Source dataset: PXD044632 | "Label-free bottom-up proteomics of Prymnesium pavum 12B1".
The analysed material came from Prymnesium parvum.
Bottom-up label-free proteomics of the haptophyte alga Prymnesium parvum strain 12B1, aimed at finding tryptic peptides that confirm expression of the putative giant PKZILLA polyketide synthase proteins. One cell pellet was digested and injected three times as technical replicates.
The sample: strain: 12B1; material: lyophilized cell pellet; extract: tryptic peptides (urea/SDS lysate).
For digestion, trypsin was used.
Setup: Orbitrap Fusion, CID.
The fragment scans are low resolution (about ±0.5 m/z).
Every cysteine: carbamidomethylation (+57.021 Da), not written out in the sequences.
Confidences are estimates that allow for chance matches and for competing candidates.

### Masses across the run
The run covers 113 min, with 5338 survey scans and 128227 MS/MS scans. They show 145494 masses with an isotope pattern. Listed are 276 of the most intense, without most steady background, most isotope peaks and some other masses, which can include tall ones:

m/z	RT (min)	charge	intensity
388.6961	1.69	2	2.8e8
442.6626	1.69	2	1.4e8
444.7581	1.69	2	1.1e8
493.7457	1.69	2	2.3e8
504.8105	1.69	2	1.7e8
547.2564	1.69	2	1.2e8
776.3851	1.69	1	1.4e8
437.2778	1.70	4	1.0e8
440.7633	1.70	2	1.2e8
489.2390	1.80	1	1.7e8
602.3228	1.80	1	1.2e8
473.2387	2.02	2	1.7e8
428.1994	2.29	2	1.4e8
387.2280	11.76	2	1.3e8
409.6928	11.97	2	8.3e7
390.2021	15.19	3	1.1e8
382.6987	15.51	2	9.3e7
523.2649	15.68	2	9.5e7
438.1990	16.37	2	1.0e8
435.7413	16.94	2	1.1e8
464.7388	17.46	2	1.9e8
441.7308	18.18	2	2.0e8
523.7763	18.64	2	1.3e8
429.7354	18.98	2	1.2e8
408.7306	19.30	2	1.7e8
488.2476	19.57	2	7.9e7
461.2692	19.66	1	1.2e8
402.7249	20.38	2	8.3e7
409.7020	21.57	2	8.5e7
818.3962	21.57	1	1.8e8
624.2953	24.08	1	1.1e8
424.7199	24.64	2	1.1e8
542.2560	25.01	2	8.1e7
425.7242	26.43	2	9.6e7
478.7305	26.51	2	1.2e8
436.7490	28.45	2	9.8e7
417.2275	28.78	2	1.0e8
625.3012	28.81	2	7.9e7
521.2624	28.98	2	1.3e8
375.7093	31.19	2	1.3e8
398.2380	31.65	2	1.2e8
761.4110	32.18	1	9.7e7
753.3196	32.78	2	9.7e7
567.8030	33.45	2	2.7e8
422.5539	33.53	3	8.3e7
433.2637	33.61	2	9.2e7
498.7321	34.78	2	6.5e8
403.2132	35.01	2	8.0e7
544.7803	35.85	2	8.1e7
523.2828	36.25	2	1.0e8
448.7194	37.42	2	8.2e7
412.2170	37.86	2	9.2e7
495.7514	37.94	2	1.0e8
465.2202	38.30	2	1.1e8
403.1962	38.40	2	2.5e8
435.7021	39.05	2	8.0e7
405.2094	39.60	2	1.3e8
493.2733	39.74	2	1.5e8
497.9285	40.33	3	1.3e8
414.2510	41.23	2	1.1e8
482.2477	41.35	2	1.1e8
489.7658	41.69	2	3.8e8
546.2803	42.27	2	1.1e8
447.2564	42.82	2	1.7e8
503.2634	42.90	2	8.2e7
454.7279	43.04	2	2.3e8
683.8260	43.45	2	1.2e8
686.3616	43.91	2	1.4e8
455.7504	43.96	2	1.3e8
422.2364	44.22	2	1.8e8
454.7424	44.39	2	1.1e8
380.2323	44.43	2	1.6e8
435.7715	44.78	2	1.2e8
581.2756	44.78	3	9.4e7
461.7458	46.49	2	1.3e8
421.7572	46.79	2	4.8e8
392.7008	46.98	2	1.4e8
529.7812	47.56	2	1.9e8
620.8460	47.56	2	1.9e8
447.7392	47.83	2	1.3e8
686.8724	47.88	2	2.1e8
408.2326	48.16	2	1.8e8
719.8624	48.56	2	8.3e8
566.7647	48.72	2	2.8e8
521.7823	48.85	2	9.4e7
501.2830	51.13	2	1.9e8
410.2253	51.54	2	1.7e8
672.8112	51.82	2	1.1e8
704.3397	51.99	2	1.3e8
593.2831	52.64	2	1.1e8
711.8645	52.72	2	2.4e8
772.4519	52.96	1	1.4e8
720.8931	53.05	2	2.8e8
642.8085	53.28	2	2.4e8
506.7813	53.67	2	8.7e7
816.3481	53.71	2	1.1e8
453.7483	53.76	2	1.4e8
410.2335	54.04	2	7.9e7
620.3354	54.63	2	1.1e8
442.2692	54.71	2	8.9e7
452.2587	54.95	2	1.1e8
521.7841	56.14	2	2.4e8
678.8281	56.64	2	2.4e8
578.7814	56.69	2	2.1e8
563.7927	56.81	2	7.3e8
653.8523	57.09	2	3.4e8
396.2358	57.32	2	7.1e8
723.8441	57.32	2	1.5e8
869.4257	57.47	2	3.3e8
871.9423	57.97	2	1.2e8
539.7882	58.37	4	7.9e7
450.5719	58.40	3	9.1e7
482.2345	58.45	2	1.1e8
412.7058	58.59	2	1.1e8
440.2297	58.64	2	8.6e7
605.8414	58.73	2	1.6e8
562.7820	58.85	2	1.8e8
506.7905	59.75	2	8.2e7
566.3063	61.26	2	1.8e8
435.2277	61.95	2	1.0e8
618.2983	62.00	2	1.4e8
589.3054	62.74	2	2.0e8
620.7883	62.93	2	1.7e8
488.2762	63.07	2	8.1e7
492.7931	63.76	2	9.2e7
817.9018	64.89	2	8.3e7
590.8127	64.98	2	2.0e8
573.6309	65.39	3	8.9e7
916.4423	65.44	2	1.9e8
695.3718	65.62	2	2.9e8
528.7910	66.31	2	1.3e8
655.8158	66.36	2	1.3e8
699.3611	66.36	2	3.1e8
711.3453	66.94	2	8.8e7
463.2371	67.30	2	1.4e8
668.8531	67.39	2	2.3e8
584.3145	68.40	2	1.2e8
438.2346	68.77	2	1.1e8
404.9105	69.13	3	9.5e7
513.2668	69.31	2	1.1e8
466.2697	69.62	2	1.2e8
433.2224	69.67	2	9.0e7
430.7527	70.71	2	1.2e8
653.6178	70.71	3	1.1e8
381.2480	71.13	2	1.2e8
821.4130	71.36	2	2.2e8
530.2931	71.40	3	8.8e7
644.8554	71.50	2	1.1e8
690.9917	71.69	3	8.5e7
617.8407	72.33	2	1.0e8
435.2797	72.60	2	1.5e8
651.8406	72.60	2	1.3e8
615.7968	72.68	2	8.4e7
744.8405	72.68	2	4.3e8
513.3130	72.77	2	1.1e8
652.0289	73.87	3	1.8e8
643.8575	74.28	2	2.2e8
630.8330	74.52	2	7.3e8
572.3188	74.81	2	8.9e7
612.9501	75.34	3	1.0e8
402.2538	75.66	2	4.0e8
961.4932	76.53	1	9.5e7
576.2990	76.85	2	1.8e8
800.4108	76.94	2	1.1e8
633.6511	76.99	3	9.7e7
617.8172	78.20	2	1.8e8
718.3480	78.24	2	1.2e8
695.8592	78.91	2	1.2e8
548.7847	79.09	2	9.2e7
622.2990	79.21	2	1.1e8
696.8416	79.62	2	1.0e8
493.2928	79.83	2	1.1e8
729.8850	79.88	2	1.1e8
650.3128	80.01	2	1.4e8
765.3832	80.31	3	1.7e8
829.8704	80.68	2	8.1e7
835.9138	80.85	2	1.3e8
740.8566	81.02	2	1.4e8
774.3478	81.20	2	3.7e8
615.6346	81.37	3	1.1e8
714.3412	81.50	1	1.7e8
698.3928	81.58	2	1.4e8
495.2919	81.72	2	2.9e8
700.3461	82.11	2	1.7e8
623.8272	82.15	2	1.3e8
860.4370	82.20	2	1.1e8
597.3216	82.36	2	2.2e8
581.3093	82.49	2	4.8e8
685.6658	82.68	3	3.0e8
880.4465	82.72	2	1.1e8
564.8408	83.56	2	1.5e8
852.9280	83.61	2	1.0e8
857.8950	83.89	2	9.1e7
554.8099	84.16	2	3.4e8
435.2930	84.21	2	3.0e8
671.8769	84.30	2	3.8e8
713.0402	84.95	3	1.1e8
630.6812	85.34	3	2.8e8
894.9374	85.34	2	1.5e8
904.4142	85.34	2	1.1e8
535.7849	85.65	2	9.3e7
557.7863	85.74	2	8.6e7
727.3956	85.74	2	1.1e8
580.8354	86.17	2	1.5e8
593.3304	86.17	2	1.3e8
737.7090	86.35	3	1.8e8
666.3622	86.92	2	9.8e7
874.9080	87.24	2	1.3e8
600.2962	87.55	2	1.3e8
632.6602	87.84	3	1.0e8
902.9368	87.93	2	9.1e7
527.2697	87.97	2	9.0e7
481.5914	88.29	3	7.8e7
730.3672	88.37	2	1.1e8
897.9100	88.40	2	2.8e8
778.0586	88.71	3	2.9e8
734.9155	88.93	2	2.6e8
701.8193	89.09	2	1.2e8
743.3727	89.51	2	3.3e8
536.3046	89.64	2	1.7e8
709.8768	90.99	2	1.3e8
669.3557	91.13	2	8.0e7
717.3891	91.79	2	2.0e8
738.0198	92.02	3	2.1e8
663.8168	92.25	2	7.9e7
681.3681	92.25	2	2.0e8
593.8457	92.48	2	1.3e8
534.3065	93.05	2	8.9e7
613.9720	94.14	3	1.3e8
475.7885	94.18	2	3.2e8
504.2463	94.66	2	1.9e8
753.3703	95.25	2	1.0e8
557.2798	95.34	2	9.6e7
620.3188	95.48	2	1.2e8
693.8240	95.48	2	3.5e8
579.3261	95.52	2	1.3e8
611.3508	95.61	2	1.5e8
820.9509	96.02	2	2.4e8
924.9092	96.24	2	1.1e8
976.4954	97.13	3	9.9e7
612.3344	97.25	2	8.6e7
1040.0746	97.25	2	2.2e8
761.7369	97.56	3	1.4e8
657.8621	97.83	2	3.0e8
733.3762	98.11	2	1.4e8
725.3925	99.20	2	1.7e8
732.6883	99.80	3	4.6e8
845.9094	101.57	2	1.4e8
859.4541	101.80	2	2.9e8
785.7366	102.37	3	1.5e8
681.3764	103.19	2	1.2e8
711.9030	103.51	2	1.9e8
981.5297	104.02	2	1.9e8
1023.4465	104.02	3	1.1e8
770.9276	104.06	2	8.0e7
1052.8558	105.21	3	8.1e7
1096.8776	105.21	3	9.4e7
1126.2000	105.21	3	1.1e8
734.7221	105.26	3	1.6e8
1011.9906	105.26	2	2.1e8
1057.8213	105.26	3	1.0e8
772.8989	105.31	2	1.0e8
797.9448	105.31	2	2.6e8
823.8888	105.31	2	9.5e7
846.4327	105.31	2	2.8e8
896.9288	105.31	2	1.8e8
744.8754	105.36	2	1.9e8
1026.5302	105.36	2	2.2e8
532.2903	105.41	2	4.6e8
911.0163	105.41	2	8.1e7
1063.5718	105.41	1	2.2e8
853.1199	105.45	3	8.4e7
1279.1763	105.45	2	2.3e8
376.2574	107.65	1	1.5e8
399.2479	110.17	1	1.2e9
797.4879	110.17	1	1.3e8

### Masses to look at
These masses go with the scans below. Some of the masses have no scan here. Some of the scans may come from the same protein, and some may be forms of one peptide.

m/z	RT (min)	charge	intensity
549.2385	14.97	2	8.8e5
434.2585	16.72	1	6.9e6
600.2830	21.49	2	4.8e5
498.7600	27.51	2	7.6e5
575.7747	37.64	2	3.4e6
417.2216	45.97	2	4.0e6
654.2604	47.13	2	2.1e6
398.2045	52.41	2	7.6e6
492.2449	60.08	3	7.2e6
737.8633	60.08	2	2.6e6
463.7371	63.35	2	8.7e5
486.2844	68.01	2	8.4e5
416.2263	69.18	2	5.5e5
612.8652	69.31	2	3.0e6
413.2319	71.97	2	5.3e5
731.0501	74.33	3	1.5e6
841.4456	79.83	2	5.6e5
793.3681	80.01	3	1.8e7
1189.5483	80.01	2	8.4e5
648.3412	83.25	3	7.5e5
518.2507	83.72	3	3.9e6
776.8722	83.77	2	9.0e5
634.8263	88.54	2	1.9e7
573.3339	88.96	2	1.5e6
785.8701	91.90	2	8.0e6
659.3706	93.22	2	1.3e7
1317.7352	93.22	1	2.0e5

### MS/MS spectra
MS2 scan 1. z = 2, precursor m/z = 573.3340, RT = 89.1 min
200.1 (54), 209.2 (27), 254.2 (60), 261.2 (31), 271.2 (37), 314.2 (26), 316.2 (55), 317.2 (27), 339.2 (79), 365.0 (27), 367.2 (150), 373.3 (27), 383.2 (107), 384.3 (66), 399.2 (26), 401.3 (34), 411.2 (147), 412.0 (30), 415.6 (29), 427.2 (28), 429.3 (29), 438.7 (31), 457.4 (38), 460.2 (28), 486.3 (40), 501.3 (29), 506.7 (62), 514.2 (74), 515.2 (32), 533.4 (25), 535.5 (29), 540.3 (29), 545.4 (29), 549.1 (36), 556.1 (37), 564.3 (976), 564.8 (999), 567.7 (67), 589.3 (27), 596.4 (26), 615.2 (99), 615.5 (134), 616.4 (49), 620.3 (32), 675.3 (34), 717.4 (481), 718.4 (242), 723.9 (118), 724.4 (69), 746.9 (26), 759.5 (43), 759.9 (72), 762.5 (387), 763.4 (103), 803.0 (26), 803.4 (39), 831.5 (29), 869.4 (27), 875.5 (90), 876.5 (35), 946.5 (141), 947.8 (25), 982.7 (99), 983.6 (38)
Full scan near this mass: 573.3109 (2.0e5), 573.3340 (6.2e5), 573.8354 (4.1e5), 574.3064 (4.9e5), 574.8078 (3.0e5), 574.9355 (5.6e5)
Match: QAALFNQLLK 99%
From: Intron-binding protein aquarius (AB1Y20_013823, A0AB34IEC0)
Fragment annotation: 200.1 is b2 | 254.2 is b3-NH3 | 271.2 is b3 | 367.2 is b4-NH3 | 373.3 is y3 | 501.3 is y4 | 514.2 is b5-NH3 | 515.2 is b5-NH3 M+1 | 564.3 is parent-H2O++ | 615.5 is y5 | 616.4 is y5 M+1 | 762.5 is y6 | 763.4 is y6 M+1 | 869.4 is b8-NH3 | 875.5 is y7 | 876.5 is y7 M+1 | 946.5 is y8 | 982.7 is b9-NH3 | 983.6 is b9-NH3 M+1

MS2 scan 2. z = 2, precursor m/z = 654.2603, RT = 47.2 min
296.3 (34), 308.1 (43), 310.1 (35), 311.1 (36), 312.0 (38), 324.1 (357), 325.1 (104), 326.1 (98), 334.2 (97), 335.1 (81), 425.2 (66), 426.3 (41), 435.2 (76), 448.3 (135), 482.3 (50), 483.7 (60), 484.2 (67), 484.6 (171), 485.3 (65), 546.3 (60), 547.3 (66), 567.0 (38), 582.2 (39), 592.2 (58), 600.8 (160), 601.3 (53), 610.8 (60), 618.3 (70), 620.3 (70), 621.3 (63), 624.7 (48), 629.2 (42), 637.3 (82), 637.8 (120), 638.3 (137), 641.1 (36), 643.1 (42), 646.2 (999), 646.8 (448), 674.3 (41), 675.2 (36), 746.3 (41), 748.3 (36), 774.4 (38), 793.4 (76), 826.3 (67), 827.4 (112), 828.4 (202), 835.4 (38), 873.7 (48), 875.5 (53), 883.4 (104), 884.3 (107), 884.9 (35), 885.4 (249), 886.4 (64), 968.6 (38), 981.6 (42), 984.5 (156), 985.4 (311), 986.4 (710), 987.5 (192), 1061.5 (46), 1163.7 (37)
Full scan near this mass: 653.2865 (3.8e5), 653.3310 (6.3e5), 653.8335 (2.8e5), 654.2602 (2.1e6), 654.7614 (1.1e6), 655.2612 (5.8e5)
Match: YCTGPYMCGAK 30%
From: glutathione transferase (AB1Y20_009985, A0AB34K642), if the peptide is right
Fragment annotation: 324.1 is b2 | 425.2 is b3 | 435.2 is y4 | 482.3 is b4 | 646.2 is parent-NH3++ | 826.3 is y7 | 883.4 is y8 | 984.5 is y9

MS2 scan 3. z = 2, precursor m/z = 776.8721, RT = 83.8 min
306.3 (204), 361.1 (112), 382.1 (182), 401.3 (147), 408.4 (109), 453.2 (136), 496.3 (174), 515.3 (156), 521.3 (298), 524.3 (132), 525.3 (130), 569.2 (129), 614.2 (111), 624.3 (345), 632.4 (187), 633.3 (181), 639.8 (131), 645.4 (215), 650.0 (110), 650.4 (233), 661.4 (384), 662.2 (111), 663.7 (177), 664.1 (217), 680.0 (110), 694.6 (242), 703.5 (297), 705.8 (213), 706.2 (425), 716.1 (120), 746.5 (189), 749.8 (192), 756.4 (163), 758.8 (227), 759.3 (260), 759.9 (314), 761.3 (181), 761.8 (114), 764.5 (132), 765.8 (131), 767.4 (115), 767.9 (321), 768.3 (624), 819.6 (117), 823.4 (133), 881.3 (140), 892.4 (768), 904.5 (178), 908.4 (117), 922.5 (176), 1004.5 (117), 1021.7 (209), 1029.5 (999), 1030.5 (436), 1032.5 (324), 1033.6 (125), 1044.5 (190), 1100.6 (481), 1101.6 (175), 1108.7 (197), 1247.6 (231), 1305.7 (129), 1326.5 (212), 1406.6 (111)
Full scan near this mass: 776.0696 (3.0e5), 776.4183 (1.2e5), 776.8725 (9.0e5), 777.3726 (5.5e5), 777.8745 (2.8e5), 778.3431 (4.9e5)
Match: AAYFAHLEECLTK 99%
From: 60S acidic ribosomal protein P0 (AB1Y20_015062, A0AB34JZA0)
Fragment annotation: 306.3 is b3 | 453.2 is b4 | 496.3 is a5 | 515.3 is y8++ | 521.3 is y4 | 524.3 is b5 | 624.3 is y10++ | 650.4 is y5 | 661.4 is b6 | 662.2 is b6 M+1 | 706.2 is y11++ | 756.4 is b7-H2O | 768.3 is parent-H2O++ | 892.4 is y7 | 1004.5 is a9 | 1029.5 is y8 | 1030.5 is y8 M+1 | 1032.5 is b9 | 1033.6 is b9 M+1 | 1100.6 is y9 | 1101.6 is y9 M+1 | 1247.6 is y10 | 1305.7 is b11 | 1406.6 is b12

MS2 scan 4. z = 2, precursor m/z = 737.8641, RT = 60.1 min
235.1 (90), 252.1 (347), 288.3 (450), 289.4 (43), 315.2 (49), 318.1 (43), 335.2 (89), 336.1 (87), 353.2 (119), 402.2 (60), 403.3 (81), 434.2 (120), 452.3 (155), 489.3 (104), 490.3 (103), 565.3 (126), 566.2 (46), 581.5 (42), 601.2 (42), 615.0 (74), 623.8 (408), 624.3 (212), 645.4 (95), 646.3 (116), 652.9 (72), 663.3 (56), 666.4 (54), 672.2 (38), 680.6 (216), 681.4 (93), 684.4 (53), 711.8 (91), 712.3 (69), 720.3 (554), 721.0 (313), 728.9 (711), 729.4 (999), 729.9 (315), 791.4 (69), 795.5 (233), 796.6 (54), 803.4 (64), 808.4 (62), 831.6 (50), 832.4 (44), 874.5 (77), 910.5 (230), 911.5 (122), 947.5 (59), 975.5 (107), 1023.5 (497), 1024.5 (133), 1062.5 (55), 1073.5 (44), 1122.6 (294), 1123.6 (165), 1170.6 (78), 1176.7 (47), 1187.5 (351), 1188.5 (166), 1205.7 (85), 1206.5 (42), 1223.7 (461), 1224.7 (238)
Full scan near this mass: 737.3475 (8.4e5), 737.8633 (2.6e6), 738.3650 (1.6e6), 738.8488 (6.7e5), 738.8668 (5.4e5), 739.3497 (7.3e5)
Match: NHTVLDQTYDLR 99%
From: glutathione transferase (AB1Y20_009985, A0AB34K642)
Fragment annotation: 235.1 is b2-NH3 | 252.1 is b2 | 288.3 is y2 | 335.2 is b3-H2O | 353.2 is b3 | 403.3 is y3 | 434.2 is b4-H2O | 452.3 is b4 | 565.3 is b5 | 663.3 is b6-NH3 | 729.4 is parent-H2O++ | 791.4 is b7-NH3 | 795.5 is y6 | 796.6 is y6 M+1 | 808.4 is b7 | 910.5 is y7 | 911.5 is y7 M+1 | 1023.5 is y8 | 1024.5 is y8 M+1 | 1122.6 is y9 | 1123.6 is y9 M+1 | 1170.6 is b10-NH3 | 1187.5 is b10 | 1188.5 is b10 M+1 | 1205.7 is y10-H2O | 1206.5 is y10-H2O M+1 | 1223.7 is y10 | 1224.7 is y10 M+1

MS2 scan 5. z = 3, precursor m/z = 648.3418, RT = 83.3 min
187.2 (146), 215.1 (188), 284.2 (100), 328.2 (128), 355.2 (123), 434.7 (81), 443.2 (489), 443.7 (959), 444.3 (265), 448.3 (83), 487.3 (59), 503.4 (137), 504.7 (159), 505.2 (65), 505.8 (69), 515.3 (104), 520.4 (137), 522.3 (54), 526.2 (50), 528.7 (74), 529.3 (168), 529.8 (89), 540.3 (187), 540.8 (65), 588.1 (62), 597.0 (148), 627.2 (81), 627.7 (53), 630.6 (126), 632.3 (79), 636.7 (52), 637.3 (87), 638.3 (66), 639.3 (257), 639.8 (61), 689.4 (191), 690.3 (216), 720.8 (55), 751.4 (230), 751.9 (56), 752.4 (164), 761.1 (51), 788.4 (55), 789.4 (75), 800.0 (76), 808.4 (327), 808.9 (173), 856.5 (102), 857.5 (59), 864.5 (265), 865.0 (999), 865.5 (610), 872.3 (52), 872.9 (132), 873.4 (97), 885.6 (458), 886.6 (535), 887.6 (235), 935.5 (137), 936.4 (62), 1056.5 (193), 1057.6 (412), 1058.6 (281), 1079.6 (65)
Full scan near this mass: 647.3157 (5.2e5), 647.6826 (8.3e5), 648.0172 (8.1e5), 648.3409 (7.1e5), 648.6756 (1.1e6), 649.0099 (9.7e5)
Match: TLIITHSNQALNDVFEK 99%
From: Intron-binding protein aquarius (AB1Y20_013823, A0AB34IEC0)
Fragment annotation: 187.2 is a2 | 215.1 is b2 | 328.2 is b3 | 504.7 is b9++ | 522.3 is y4 | 540.3 is b10++ | 597.0 is b11++ | 637.3 is y5 | 751.4 is y6 | 761.1 is b14++ | 808.4 is y14++ | 864.5 is y7 | 865.0 is y15++ | 935.5 is y8 | 936.4 is y8 M+1 | 1079.6 is b10

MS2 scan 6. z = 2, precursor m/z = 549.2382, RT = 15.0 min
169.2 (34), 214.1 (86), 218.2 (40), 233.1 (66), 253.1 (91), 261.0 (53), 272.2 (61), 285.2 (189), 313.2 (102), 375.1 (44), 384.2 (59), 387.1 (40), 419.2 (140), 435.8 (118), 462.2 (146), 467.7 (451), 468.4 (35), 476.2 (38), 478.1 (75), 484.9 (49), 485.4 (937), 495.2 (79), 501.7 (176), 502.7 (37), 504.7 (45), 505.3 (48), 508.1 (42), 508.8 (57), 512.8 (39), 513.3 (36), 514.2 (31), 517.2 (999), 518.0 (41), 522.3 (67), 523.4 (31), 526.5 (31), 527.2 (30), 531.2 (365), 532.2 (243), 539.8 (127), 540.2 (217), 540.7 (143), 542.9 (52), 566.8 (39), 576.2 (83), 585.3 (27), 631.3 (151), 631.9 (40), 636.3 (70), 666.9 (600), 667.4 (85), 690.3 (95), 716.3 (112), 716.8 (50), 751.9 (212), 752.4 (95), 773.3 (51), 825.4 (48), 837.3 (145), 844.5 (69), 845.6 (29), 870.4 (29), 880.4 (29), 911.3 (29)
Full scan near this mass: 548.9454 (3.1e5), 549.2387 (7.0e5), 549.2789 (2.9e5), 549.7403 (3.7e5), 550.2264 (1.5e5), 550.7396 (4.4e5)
Match: YPM[+15.9949]NNPM[+15.9949]AK 99%
From: glutathione transferase (AB1Y20_009985, A0AB34K642)
Fragment annotation: 218.2 is y2 | 233.1 is a2 | 261.0 is b2 | 419.2 is y7++ | 462.2 is y4 | 467.7 is y8++ | 505.3 is b4-NH3 | 522.3 is b4 | 523.4 is b4 M+1 | 540.2 is parent-H2O++ | 576.2 is y5 | 636.3 is b5 | 690.3 is y6 | 716.3 is b6-NH3 | 837.3 is y7 | 880.4 is b7

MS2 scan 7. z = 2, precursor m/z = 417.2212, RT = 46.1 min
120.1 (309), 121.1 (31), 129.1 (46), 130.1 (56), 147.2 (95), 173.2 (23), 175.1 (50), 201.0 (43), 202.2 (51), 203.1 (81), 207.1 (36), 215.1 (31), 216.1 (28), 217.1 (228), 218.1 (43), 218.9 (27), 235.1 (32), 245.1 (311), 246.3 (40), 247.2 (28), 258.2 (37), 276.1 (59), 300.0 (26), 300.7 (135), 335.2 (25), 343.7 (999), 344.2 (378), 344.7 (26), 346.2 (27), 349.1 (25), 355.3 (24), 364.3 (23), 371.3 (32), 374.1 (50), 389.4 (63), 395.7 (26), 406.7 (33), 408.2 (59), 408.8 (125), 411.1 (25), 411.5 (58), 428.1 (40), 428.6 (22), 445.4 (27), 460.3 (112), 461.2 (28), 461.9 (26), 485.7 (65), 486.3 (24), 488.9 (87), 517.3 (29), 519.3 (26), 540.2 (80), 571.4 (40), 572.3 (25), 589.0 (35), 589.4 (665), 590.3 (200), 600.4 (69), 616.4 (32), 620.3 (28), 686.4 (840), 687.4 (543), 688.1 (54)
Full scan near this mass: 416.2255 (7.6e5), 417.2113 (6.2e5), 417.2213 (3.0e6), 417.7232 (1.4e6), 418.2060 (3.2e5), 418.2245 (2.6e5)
Match: FPEALEK 99%
From: glutathione transferase (AB1Y20_009985, A0AB34K642)
Fragment annotation: 129.1 is y1-H2O | 147.2 is y1 | 217.1 is a2 | 245.1 is b2 | 258.2 is y2-H2O | 276.1 is y2 | 343.7 is y6++ | 346.2 is a3 | 371.3 is y3-H2O | 374.1 is b3 | 389.4 is y3 | 460.3 is y4 | 461.2 is y4 M+1 | 540.2 is b5-H2O | 571.4 is y5-H2O | 589.4 is y5 | 590.3 is y5 M+1 | 686.4 is y6

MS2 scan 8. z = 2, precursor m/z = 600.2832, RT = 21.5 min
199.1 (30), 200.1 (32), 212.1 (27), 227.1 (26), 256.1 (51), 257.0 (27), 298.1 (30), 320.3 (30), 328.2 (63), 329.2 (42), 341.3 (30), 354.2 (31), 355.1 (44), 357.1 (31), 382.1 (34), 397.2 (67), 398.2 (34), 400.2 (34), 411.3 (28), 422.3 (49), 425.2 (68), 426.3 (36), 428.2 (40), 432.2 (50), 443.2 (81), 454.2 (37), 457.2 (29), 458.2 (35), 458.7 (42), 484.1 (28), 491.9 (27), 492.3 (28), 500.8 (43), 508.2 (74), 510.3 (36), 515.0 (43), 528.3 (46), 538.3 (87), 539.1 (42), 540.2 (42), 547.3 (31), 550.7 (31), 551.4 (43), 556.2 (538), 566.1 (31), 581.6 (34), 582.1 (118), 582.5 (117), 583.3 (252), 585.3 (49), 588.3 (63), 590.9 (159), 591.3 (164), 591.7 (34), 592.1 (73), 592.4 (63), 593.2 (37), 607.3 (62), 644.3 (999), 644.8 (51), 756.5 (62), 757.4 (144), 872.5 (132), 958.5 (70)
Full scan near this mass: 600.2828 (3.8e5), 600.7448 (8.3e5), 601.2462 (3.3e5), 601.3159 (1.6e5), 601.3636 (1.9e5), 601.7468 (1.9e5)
Match: AGAQDIPDNNGK 98%
From: Uncharacterized protein (AB1Y20_005698, A0AB34J1S4)
Fragment annotation: 200.1 is b3 | 328.2 is b4 | 425.2 is b5-H2O | 432.2 is y4 | 443.2 is b5 | 538.3 is b6-H2O | 547.3 is y5 | 556.2 is b6 | 591.3 is parent-H2O++ | 644.3 is y6 | 757.4 is y7 | 872.5 is y8

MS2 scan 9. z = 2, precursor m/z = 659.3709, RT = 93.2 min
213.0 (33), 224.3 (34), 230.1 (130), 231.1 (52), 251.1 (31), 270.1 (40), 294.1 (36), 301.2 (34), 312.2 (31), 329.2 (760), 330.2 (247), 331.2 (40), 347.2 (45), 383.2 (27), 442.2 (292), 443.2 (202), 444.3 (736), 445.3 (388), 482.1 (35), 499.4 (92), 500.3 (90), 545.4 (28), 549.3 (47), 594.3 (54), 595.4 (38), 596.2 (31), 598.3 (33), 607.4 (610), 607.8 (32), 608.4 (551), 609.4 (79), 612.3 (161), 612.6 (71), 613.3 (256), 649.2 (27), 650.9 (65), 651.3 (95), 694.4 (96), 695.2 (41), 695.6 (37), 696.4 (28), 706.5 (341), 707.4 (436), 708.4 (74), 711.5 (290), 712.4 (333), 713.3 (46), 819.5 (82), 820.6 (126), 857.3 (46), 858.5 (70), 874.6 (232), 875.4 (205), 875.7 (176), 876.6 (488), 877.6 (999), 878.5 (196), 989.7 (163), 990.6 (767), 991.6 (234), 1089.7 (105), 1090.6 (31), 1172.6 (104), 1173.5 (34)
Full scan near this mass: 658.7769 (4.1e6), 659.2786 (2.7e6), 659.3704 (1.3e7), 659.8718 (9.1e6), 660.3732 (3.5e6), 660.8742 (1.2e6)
Match: NDVIGLVYPSIK 99%
From: glutathione transferase (AB1Y20_009985, A0AB34K642)
Fragment annotation: 213.0 is b2-NH3 | 230.1 is b2 | 301.2 is a3 | 312.2 is b3-NH3 | 329.2 is b3 | 347.2 is y3 | 442.2 is b4 | 444.3 is y4 | 482.1 is b5-NH3 | 499.4 is b5 | 594.3 is b6-H2O | 607.4 is y5 | 612.3 is b6 | 694.4 is b7-NH3 | 695.2 is b7-NH3 M+1 | 706.5 is y6 | 711.5 is b7 | 819.5 is y7 | 858.5 is y8-H2O | 874.6 is b8 | 876.6 is y8 | 989.7 is y9

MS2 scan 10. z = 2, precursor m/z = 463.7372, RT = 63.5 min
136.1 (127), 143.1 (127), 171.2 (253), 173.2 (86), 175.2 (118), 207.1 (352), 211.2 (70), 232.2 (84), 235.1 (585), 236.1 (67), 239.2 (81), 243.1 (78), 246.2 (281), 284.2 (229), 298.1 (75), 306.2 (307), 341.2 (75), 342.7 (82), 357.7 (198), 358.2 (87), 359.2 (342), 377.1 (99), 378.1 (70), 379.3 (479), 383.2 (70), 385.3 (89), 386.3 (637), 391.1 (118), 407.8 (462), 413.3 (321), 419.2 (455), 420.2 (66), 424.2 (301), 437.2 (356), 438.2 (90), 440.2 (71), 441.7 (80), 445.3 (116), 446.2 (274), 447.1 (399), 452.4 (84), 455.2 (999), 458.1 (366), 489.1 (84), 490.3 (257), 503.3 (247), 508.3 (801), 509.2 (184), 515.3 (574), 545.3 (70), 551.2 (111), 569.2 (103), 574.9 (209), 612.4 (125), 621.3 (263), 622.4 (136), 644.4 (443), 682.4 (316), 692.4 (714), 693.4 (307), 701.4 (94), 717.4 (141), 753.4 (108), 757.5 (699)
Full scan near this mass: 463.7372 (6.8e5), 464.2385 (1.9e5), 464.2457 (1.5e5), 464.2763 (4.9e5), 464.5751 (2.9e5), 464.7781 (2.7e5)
Match: YAALAFDR 99%
From: Beta-glucosidase (AB1Y20_022941, A0AB34JE33)
Fragment annotation: 175.2 is y1 | 207.1 is a2 | 235.1 is b2 | 306.2 is b3 | 419.2 is b4 | 437.2 is y3 | 438.2 is y3 M+1 | 490.3 is b5 | 508.3 is y4 | 509.2 is y4 M+1 | 621.3 is y5 | 622.4 is y5 M+1 | 692.4 is y6 | 693.4 is y6 M+1

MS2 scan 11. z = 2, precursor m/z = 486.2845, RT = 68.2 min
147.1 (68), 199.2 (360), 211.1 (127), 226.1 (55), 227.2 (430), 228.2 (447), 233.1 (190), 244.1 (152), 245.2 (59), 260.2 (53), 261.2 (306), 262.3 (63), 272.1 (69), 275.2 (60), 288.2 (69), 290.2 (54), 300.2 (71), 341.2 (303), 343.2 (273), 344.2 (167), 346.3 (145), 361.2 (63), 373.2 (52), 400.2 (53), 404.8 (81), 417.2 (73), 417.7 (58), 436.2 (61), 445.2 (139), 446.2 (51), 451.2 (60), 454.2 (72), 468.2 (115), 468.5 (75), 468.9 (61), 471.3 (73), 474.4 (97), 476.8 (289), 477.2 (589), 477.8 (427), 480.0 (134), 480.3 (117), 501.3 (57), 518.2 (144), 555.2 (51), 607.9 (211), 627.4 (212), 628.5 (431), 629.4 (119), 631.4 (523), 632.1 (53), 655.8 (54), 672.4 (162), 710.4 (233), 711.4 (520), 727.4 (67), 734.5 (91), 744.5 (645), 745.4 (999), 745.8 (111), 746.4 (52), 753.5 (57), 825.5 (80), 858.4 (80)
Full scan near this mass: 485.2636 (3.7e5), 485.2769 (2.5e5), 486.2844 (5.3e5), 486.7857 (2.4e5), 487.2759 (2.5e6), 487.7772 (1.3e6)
Match: LLNWVAQK 99%
From: Beta-glucosidase (AB1Y20_022941, A0AB34JE33)
Fragment annotation: 147.1 is y1 | 199.2 is a2 | 227.2 is b2 | 275.2 is y2 | 341.2 is b3 | 346.3 is y3 | 373.2 is y6++ | 445.2 is y4 | 446.2 is y4 M+1 | 477.2 is parent-H2O++ | 631.4 is y5 | 727.4 is y6-H2O | 745.4 is y6 | 825.5 is b7

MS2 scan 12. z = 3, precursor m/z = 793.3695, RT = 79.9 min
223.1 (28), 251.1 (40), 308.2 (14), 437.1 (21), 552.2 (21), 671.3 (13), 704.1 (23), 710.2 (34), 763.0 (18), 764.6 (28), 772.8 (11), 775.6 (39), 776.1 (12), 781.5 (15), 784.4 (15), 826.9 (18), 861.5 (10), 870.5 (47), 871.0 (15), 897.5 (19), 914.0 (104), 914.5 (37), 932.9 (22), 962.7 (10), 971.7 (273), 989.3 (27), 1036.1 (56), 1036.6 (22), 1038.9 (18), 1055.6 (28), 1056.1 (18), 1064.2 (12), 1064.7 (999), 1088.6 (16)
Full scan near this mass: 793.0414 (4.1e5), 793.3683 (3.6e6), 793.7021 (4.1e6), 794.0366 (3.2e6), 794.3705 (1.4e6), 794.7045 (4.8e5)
Match: SYGEDSSQEYFATDKPLLAEK 90%
From: glutathione transferase (AB1Y20_009985, A0AB34K642)
Fragment annotation: 223.1 is a2 | 251.1 is b2 | 437.1 is b4 | 552.2 is b5 | 710.2 is y19+++ | 764.6 is y20+++ | 870.5 is y15++ | 914.0 is y16++ | 971.7 is y17++ | 1036.1 is y18++ | 1055.6 is y19-H2O++ | 1064.7 is y19++

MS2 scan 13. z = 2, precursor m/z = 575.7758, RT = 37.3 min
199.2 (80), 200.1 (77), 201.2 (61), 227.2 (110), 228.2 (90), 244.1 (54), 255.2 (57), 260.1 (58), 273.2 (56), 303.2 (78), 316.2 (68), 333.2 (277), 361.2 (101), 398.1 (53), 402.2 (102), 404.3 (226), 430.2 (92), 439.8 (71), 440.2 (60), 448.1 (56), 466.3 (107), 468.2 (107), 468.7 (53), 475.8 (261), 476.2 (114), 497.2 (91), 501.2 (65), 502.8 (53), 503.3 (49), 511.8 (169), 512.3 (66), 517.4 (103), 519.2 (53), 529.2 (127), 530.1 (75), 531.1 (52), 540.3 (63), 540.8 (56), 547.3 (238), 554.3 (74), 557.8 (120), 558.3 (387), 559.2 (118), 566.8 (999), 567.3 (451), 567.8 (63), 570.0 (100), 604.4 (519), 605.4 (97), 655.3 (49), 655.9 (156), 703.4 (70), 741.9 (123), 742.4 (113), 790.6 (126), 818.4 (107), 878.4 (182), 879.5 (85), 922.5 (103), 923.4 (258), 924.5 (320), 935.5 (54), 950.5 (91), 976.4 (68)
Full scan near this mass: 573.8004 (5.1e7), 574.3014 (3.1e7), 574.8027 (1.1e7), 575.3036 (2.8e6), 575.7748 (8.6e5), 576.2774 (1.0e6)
Match: AECSVSLAGTR 99%
From: Intron-binding protein aquarius (AB1Y20_013823, A0AB34IEC0)
Fragment annotation: 316.2 is y3-NH3 | 333.2 is y3 | 361.2 is b3 | 404.3 is y4 | 430.2 is b4-H2O | 448.1 is b4 | 475.8 is y9++ | 517.4 is y5 | 519.2 is a5 | 529.2 is b5-H2O | 540.3 is y10++ | 547.3 is b5 | 566.8 is parent-H2O++ | 604.4 is y6 | 605.4 is y6 M+1 | 703.4 is y7 | 790.6 is y8 | 818.4 is b8 | 950.5 is y9 | 976.4 is b10

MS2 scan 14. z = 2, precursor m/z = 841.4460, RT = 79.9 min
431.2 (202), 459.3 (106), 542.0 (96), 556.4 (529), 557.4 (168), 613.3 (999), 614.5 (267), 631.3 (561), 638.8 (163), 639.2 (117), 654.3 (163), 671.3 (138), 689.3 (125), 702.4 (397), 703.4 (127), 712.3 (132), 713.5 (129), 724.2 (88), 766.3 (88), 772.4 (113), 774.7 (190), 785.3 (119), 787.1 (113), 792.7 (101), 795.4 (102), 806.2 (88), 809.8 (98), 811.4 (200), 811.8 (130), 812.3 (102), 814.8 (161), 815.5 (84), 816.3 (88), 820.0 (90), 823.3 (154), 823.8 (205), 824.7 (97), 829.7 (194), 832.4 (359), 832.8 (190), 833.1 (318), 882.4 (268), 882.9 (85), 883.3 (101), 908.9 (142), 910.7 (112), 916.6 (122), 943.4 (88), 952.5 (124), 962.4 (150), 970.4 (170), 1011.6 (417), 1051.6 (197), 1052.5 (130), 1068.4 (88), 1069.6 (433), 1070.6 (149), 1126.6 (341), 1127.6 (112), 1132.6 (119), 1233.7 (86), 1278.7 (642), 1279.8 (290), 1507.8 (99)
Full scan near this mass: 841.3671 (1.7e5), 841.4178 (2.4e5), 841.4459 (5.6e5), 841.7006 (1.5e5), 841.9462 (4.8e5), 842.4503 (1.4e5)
Match: SAMNPGLTVVVGPPGTGK 90%
From: Intron-binding protein aquarius (AB1Y20_013823, A0AB34IEC0)
Fragment annotation: 459.3 is y5 | 556.4 is y6 | 557.4 is y6 M+1 | 613.3 is y7 | 654.3 is b7-NH3 | 671.3 is b7 | 712.3 is y8 | 772.4 is b8 | 811.4 is y9 | 832.4 is parent-H2O++ | 952.5 is b10-H2O | 970.4 is b10 | 1011.6 is y11 | 1051.6 is b11-H2O | 1069.6 is b11 | 1070.6 is b11 M+1 | 1126.6 is b12 | 1127.6 is b12 M+1 | 1278.7 is y14 | 1279.8 is y14 M+1 | 1507.8 is a17

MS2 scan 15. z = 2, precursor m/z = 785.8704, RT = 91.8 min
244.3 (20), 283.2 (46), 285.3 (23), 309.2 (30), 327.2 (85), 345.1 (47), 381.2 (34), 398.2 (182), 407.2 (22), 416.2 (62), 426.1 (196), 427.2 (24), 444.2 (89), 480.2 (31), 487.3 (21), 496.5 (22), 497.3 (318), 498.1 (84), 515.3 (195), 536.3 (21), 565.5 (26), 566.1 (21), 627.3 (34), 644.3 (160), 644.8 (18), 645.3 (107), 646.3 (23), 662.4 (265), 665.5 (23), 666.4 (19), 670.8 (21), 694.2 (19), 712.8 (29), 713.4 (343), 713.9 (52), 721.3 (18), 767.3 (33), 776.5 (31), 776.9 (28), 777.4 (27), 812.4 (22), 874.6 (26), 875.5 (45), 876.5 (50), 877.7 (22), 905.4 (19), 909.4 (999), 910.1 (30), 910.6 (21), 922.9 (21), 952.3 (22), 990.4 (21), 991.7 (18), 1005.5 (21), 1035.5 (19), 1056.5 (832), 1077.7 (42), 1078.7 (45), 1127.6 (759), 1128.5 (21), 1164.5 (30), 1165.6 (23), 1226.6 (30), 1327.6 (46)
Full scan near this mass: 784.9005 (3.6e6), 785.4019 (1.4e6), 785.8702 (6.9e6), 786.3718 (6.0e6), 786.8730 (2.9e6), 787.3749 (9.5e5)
Match: ETNVAFPFEEYPK 99%
From: glutathione transferase (AB1Y20_009985, A0AB34K642)
Fragment annotation: 244.3 is y2 | 327.2 is b3-H2O | 345.1 is b3 | 407.2 is y3 | 416.2 is a4 | 426.1 is b4-H2O | 444.2 is b4 | 487.3 is a5 | 497.3 is b5-H2O | 498.1 is b5-H2O M+1 | 515.3 is b5 | 536.3 is y4 | 644.3 is b6-H2O | 662.4 is b6 | 776.9 is parent-H2O++ | 812.4 is y6 | 909.4 is y7 | 1035.5 is b9 | 1056.5 is y8 | 1127.6 is y9 | 1128.5 is y9 M+1 | 1164.5 is b10 | 1165.6 is b10 M+1 | 1226.6 is y10 | 1327.6 is b11

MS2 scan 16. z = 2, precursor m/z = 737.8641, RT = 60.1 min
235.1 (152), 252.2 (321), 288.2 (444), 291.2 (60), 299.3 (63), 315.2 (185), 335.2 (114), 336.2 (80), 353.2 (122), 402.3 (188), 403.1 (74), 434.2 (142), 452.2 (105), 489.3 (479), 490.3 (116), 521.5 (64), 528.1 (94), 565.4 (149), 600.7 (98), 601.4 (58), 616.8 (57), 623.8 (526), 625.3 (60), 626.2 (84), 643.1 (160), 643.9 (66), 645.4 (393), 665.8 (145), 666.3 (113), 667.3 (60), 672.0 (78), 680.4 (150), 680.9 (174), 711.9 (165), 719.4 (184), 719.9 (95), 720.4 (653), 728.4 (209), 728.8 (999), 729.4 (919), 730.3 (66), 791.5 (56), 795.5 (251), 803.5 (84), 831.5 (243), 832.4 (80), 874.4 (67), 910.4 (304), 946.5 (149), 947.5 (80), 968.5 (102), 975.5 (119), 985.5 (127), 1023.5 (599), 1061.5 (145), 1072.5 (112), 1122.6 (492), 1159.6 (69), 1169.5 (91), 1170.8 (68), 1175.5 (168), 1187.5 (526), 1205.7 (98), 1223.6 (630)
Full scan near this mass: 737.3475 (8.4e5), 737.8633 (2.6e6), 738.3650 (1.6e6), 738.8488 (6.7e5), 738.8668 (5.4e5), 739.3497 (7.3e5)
The same precursor as scan 4 and at about the same time. Shared peaks include that scan's b5, b10, y2, y6, y7, y8, y9 and y10.
Match: NHTVLDQTYDLR 99%
From: glutathione transferase (AB1Y20_009985, A0AB34K642)
Fragment annotation: 235.1 is b2-NH3 | 252.2 is b2 | 288.2 is y2 | 335.2 is b3-H2O | 353.2 is b3 | 434.2 is b4-H2O | 452.2 is b4 | 565.4 is b5 | 667.3 is y5 | 672.0 is y11-H2O++ | 680.4 is b6 | 680.9 is y11++ | 728.8 is parent-H2O++ | 791.5 is b7-NH3 | 795.5 is y6 | 910.4 is y7 | 1023.5 is y8 | 1072.5 is b9 | 1122.6 is y9 | 1159.6 is a10 | 1169.5 is b10-H2O | 1187.5 is b10 | 1205.7 is y10-H2O | 1223.6 is y10

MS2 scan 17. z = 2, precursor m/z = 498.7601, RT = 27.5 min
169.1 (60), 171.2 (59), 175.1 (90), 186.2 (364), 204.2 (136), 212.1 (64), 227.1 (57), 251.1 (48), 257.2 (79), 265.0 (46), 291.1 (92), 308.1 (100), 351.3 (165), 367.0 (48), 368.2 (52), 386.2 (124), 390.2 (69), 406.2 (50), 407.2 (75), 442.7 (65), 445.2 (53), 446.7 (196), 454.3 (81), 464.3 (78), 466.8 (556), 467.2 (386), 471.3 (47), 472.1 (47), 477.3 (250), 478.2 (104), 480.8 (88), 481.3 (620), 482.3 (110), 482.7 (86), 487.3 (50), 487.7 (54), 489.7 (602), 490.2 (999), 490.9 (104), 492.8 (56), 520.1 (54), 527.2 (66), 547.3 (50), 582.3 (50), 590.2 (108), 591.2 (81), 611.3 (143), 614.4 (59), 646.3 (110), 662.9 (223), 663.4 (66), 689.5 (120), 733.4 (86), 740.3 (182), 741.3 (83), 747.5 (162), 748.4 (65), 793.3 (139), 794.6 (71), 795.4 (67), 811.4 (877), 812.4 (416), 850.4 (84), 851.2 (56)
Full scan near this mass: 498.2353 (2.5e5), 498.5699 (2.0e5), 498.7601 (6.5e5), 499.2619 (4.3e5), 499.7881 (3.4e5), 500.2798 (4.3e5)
Match: GKAEM[+15.9949]IFGK 99%
From: 60S acidic ribosomal protein P0 (AB1Y20_015062, A0AB34JZA0)
Fragment annotation: 169.1 is b2-NH3 | 186.2 is b2 | 204.2 is y2 | 257.2 is b3 | 351.3 is y3 | 368.2 is b4-H2O | 386.2 is b4 | 406.2 is y7++ | 464.3 is y4 | 490.2 is parent-H2O++ | 611.3 is y5 | 646.3 is b6 | 740.3 is y6 | 741.3 is y6 M+1 | 793.3 is b7 | 811.4 is y7 | 812.4 is y7 M+1 | 850.4 is b8 | 851.2 is b8 M+1

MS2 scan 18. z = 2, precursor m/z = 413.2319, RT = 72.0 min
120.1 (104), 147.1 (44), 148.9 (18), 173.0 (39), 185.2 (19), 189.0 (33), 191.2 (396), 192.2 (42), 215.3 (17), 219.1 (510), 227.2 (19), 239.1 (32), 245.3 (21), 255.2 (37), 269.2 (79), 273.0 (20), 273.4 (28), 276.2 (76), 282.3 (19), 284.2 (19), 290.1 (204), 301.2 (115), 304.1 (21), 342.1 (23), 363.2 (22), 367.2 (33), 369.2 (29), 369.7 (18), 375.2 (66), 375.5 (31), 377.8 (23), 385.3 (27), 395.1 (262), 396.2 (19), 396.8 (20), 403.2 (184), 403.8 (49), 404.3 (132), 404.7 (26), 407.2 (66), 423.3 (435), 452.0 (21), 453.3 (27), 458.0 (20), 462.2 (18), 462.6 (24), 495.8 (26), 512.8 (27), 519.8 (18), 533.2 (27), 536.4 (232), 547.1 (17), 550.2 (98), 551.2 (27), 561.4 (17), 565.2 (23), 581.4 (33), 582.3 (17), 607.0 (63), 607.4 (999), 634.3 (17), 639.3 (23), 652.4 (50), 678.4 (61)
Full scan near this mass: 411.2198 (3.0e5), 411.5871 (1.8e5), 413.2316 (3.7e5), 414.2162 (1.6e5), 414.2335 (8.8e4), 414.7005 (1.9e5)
Match: FAALFTR 99%
From: Intron-binding protein aquarius (AB1Y20_013823, A0AB34IEC0)
Fragment annotation: 191.2 is a2 | 219.1 is b2 | 276.2 is y2 | 290.1 is b3 | 375.2 is a4 | 385.3 is b4-H2O | 403.2 is b4 | 423.3 is y3 | 536.4 is y4 | 550.2 is b5 | 551.2 is b5 M+1 | 607.4 is y5 | 678.4 is y6

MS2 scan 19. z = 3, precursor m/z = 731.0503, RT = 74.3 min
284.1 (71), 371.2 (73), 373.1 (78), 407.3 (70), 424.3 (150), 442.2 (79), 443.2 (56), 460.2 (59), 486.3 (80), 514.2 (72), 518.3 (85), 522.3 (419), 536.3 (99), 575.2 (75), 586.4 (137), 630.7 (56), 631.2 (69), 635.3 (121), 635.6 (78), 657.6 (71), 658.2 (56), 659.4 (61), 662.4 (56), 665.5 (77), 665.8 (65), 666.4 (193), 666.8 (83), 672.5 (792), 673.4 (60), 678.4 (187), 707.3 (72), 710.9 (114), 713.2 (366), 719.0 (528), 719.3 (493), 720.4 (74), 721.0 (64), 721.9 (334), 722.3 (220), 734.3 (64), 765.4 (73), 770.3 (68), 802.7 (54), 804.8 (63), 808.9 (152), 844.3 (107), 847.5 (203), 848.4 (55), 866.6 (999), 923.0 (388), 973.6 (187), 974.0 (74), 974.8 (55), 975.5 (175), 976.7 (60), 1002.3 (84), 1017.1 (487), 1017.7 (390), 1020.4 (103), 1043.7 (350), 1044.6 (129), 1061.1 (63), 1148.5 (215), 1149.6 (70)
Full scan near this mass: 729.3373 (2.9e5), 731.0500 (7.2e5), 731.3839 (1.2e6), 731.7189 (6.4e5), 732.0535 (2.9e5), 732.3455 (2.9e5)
Match: ASSTLDSAESAKPVIVVEPYK 99%
From: Intron-binding protein aquarius (AB1Y20_013823, A0AB34IEC0)
Fragment annotation: 407.3 is y3 | 424.3 is y7++ | 442.2 is b5-H2O | 460.2 is b5 | 518.3 is y4-H2O | 522.3 is y9++ | 536.3 is y4 | 575.2 is b6 | 586.4 is y10++ | 635.3 is y5 | 662.4 is b7 | 665.5 is y12++ | 672.5 is b14++ or y19-H2O+++ | 678.4 is y19+++ | 734.3 is y6 | 765.4 is y14++ | 808.9 is y15++ | 844.3 is b9-H2O | 847.5 is y7 | 848.4 is y7 M+1 | 866.6 is y16++ | 923.0 is y17++ | 973.6 is y18++ | 1002.3 is b11-H2O | 1017.1 is y19++ | 1020.4 is b11 | 1043.7 is y9 | 1044.6 is y9 M+1 | 1148.5 is b12 | 1149.6 is b12 M+1

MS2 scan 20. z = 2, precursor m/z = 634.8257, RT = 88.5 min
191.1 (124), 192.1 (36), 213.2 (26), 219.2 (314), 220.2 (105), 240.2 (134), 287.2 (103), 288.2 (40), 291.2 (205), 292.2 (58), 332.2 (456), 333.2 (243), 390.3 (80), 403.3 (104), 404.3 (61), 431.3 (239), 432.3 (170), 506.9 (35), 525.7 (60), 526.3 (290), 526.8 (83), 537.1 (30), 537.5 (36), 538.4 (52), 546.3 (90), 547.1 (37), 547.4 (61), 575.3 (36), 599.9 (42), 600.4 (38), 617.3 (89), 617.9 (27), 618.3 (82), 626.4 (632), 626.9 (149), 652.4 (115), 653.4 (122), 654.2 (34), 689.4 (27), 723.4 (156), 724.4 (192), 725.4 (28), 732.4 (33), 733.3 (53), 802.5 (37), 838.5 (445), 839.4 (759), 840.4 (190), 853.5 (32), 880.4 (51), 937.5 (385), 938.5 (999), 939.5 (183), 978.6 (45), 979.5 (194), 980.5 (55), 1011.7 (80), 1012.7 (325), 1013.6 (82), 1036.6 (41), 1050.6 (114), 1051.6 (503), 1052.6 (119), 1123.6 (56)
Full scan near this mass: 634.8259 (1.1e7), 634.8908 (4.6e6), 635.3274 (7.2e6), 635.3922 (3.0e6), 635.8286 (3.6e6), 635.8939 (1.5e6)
Match: AFIVDADFVGSK 99%
From: 60S acidic ribosomal protein P0 (AB1Y20_015062, A0AB34JZA0)
Fragment annotation: 191.1 is a2 | 219.2 is b2 | 291.2 is y3 | 332.2 is b3 | 390.3 is y4 | 403.3 is a4 | 431.3 is b4 | 525.7 is y10++ | 546.3 is b5 | 617.3 is b6 | 652.4 is y6 | 723.4 is y7 | 732.4 is b7 | 838.5 is y8 | 937.5 is y9 | 978.6 is b9 | 1050.6 is y10

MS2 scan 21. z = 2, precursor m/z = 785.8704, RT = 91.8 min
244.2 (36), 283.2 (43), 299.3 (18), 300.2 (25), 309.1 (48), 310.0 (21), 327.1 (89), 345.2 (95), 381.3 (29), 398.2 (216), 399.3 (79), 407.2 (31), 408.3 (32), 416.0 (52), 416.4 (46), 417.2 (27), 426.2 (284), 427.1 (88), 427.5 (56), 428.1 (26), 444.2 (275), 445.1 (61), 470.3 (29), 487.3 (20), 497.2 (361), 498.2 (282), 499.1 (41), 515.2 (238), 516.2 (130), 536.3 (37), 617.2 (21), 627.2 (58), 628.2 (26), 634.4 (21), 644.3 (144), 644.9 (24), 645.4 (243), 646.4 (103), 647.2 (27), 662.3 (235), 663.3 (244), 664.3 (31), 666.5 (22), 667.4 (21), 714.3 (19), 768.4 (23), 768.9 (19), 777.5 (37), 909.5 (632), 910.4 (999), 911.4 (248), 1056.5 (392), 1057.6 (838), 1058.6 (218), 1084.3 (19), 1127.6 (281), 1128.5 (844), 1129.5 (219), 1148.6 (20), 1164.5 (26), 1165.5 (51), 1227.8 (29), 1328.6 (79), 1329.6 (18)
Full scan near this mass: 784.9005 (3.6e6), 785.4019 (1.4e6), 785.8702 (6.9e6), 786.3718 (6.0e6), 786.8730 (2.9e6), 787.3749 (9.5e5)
Same precursor as scan 15 and at about the same time. Shared peaks include scan 15's b6, b10, y2, y3, y4, y7, y8 and y9.
Match: ETNVAFPFEEYPK 99%
From: glutathione transferase (AB1Y20_009985, A0AB34K642)
Fragment annotation: 244.2 is y2 | 327.1 is b3-H2O | 345.2 is b3 | 407.2 is y3 | 416.4 is a4 | 426.2 is b4-H2O | 427.1 is b4-H2O M+1 | 444.2 is b4 | 445.1 is b4 M+1 | 487.3 is a5 | 497.2 is b5-H2O | 515.2 is b5 | 536.3 is y4 | 634.4 is a6 | 644.3 is b6-H2O | 645.4 is b6-NH3 | 646.4 is b6-NH3 M+1 | 662.3 is b6 | 909.5 is y7 | 1056.5 is y8 | 1127.6 is y9 | 1164.5 is b10

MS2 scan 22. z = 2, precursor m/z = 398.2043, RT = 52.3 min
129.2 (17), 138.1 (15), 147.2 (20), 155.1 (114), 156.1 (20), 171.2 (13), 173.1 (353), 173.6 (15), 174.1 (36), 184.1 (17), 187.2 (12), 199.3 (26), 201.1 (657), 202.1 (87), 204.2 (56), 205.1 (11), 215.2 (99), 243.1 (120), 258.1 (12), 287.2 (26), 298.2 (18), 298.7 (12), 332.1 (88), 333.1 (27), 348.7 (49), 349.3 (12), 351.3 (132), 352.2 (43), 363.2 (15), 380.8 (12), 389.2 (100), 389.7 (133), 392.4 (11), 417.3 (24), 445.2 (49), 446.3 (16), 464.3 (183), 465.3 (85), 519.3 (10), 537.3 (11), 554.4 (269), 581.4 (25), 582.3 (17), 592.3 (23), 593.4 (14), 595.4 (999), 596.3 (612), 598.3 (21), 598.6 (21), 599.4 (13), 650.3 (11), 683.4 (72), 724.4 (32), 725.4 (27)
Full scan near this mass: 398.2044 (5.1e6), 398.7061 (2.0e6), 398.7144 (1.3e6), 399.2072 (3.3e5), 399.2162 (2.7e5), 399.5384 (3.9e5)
Compared with scan 17, this peptide measures about 201.11 Da lighter. Recurring here: scan 17's y2, y3 and y4. Moved by the same mass: that scan's b6 to 445.2 (b4 here), b7 to 592.3 (b5 here).
Match: AEMIFGK 99%
From: 60S acidic ribosomal protein P0 (AB1Y20_015062, A0AB34JZA0)
Fragment annotation: 173.1 is a2 | 201.1 is b2 | 204.2 is y2 | 332.1 is b3 | 351.3 is y3 | 352.2 is y3 M+1 | 389.2 is parent-H2O++ | 417.3 is a4 | 445.2 is b4 | 464.3 is y4 | 592.3 is b5 | 595.4 is y5 | 724.4 is y6

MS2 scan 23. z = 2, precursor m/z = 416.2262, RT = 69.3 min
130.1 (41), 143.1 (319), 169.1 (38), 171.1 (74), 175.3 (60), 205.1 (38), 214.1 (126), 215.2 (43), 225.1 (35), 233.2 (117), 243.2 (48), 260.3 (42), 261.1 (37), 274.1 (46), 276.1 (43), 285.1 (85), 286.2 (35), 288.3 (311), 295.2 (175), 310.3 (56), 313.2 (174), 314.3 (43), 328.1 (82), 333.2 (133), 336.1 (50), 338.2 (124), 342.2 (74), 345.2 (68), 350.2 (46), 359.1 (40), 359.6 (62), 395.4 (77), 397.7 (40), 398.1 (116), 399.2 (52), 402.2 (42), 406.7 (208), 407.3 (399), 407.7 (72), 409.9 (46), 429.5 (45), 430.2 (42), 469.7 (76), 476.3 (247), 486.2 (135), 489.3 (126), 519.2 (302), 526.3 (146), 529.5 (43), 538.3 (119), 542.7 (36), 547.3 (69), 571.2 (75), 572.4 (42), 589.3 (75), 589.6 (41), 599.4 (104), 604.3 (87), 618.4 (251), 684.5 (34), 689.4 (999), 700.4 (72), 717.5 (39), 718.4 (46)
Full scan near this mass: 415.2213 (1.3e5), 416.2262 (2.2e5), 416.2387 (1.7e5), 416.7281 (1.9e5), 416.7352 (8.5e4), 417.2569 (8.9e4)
Match: AAAVWWK 90%
From: Beta-glucosidase (AB1Y20_022941, A0AB34JE33)
Fragment annotation: 130.1 is y1-NH3 | 143.1 is b2 | 214.1 is b3 | 295.2 is b4-H2O | 313.2 is b4 | 333.2 is y2 | 407.3 is parent-H2O++ | 519.2 is y3 | 618.4 is y4 | 689.4 is y5

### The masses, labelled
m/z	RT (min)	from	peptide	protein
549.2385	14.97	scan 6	YPM[+15.9949]NNPM[+15.9949]AK	glutathione transferase (A0AB34K642)
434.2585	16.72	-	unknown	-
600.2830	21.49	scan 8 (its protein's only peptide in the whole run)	AGAQDIPDNNGK	Uncharacterized protein (A0AB34J1S4) (rests on one peptide)
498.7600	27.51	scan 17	GKAEM[+15.9949]IFGK	60S acidic ribosomal protein P0 (A0AB34JZA0)
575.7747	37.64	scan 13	AECSVSLAGTR	Intron-binding protein aquarius (A0AB34IEC0)
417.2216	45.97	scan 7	FPEALEK	glutathione transferase (A0AB34K642)
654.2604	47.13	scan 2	YCTGPYMCGAK (only a guess)	glutathione transferase (A0AB34K642), if the peptide is right
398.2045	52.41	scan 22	AEMIFGK	60S acidic ribosomal protein P0 (A0AB34JZA0)
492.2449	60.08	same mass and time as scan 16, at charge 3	NHTVLDQTYDLR	glutathione transferase (A0AB34K642)
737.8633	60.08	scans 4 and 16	NHTVLDQTYDLR	glutathione transferase (A0AB34K642)
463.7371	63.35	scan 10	YAALAFDR	Beta-glucosidase (A0AB34JE33)
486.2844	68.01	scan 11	LLNWVAQK	Beta-glucosidase (A0AB34JE33)
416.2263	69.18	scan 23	AAAVWWK	Beta-glucosidase (A0AB34JE33)
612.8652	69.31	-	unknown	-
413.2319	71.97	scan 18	FAALFTR	Intron-binding protein aquarius (A0AB34IEC0)
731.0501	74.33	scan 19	ASSTLDSAESAKPVIVVEPYK	Intron-binding protein aquarius (A0AB34IEC0)
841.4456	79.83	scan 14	SAMNPGLTVVVGPPGTGK	Intron-binding protein aquarius (A0AB34IEC0)
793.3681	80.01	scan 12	SYGEDSSQEYFATDKPLLAEK	glutathione transferase (A0AB34K642)
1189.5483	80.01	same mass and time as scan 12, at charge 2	SYGEDSSQEYFATDKPLLAEK	glutathione transferase (A0AB34K642)
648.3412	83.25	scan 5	TLIITHSNQALNDVFEK	Intron-binding protein aquarius (A0AB34IEC0)
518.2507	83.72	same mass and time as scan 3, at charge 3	AAYFAHLEECLTK	60S acidic ribosomal protein P0 (A0AB34JZA0)
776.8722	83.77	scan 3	AAYFAHLEECLTK	60S acidic ribosomal protein P0 (A0AB34JZA0)
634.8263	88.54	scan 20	AFIVDADFVGSK	60S acidic ribosomal protein P0 (A0AB34JZA0)
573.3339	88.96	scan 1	QAALFNQLLK	Intron-binding protein aquarius (A0AB34IEC0)
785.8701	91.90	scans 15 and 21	ETNVAFPFEEYPK	glutathione transferase (A0AB34K642)
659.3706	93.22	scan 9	NDVIGLVYPSIK	glutathione transferase (A0AB34K642)
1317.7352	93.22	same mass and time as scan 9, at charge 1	NDVIGLVYPSIK	glutathione transferase (A0AB34K642)

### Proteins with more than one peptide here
- Scans 1, 5, 13, 14, 18 and 19: 6 peptides of Intron-binding protein aquarius (AB1Y20_013823, A0AB34IEC0). These scans cover residues 185-191, 367-376, 607-617, 832-852, 881-898 and 918-934 of its 1479 residues.
- Scans 3, 17, 20 and 22: 4 peptides of 60S acidic ribosomal protein P0 (AB1Y20_015062, A0AB34JZA0). These scans cover residues 8-20, 24-35 and 46-54 of its 316 residues.
- Scans 4, 6, 7, 9, 12, 15, 16 and 21: 6 peptides of glutathione transferase (AB1Y20_009985, A0AB34K642). These scans cover residues 35-55, 96-119, 126-132, 179-191 and 217-225 of its 247 residues. Scan 2 may belong here too.
- Scans 10, 11 and 23: 3 peptides of Beta-glucosidase (AB1Y20_022941, A0AB34JE33). These scans cover residues 388-395, 599-606 and 694-700 of its 706 residues.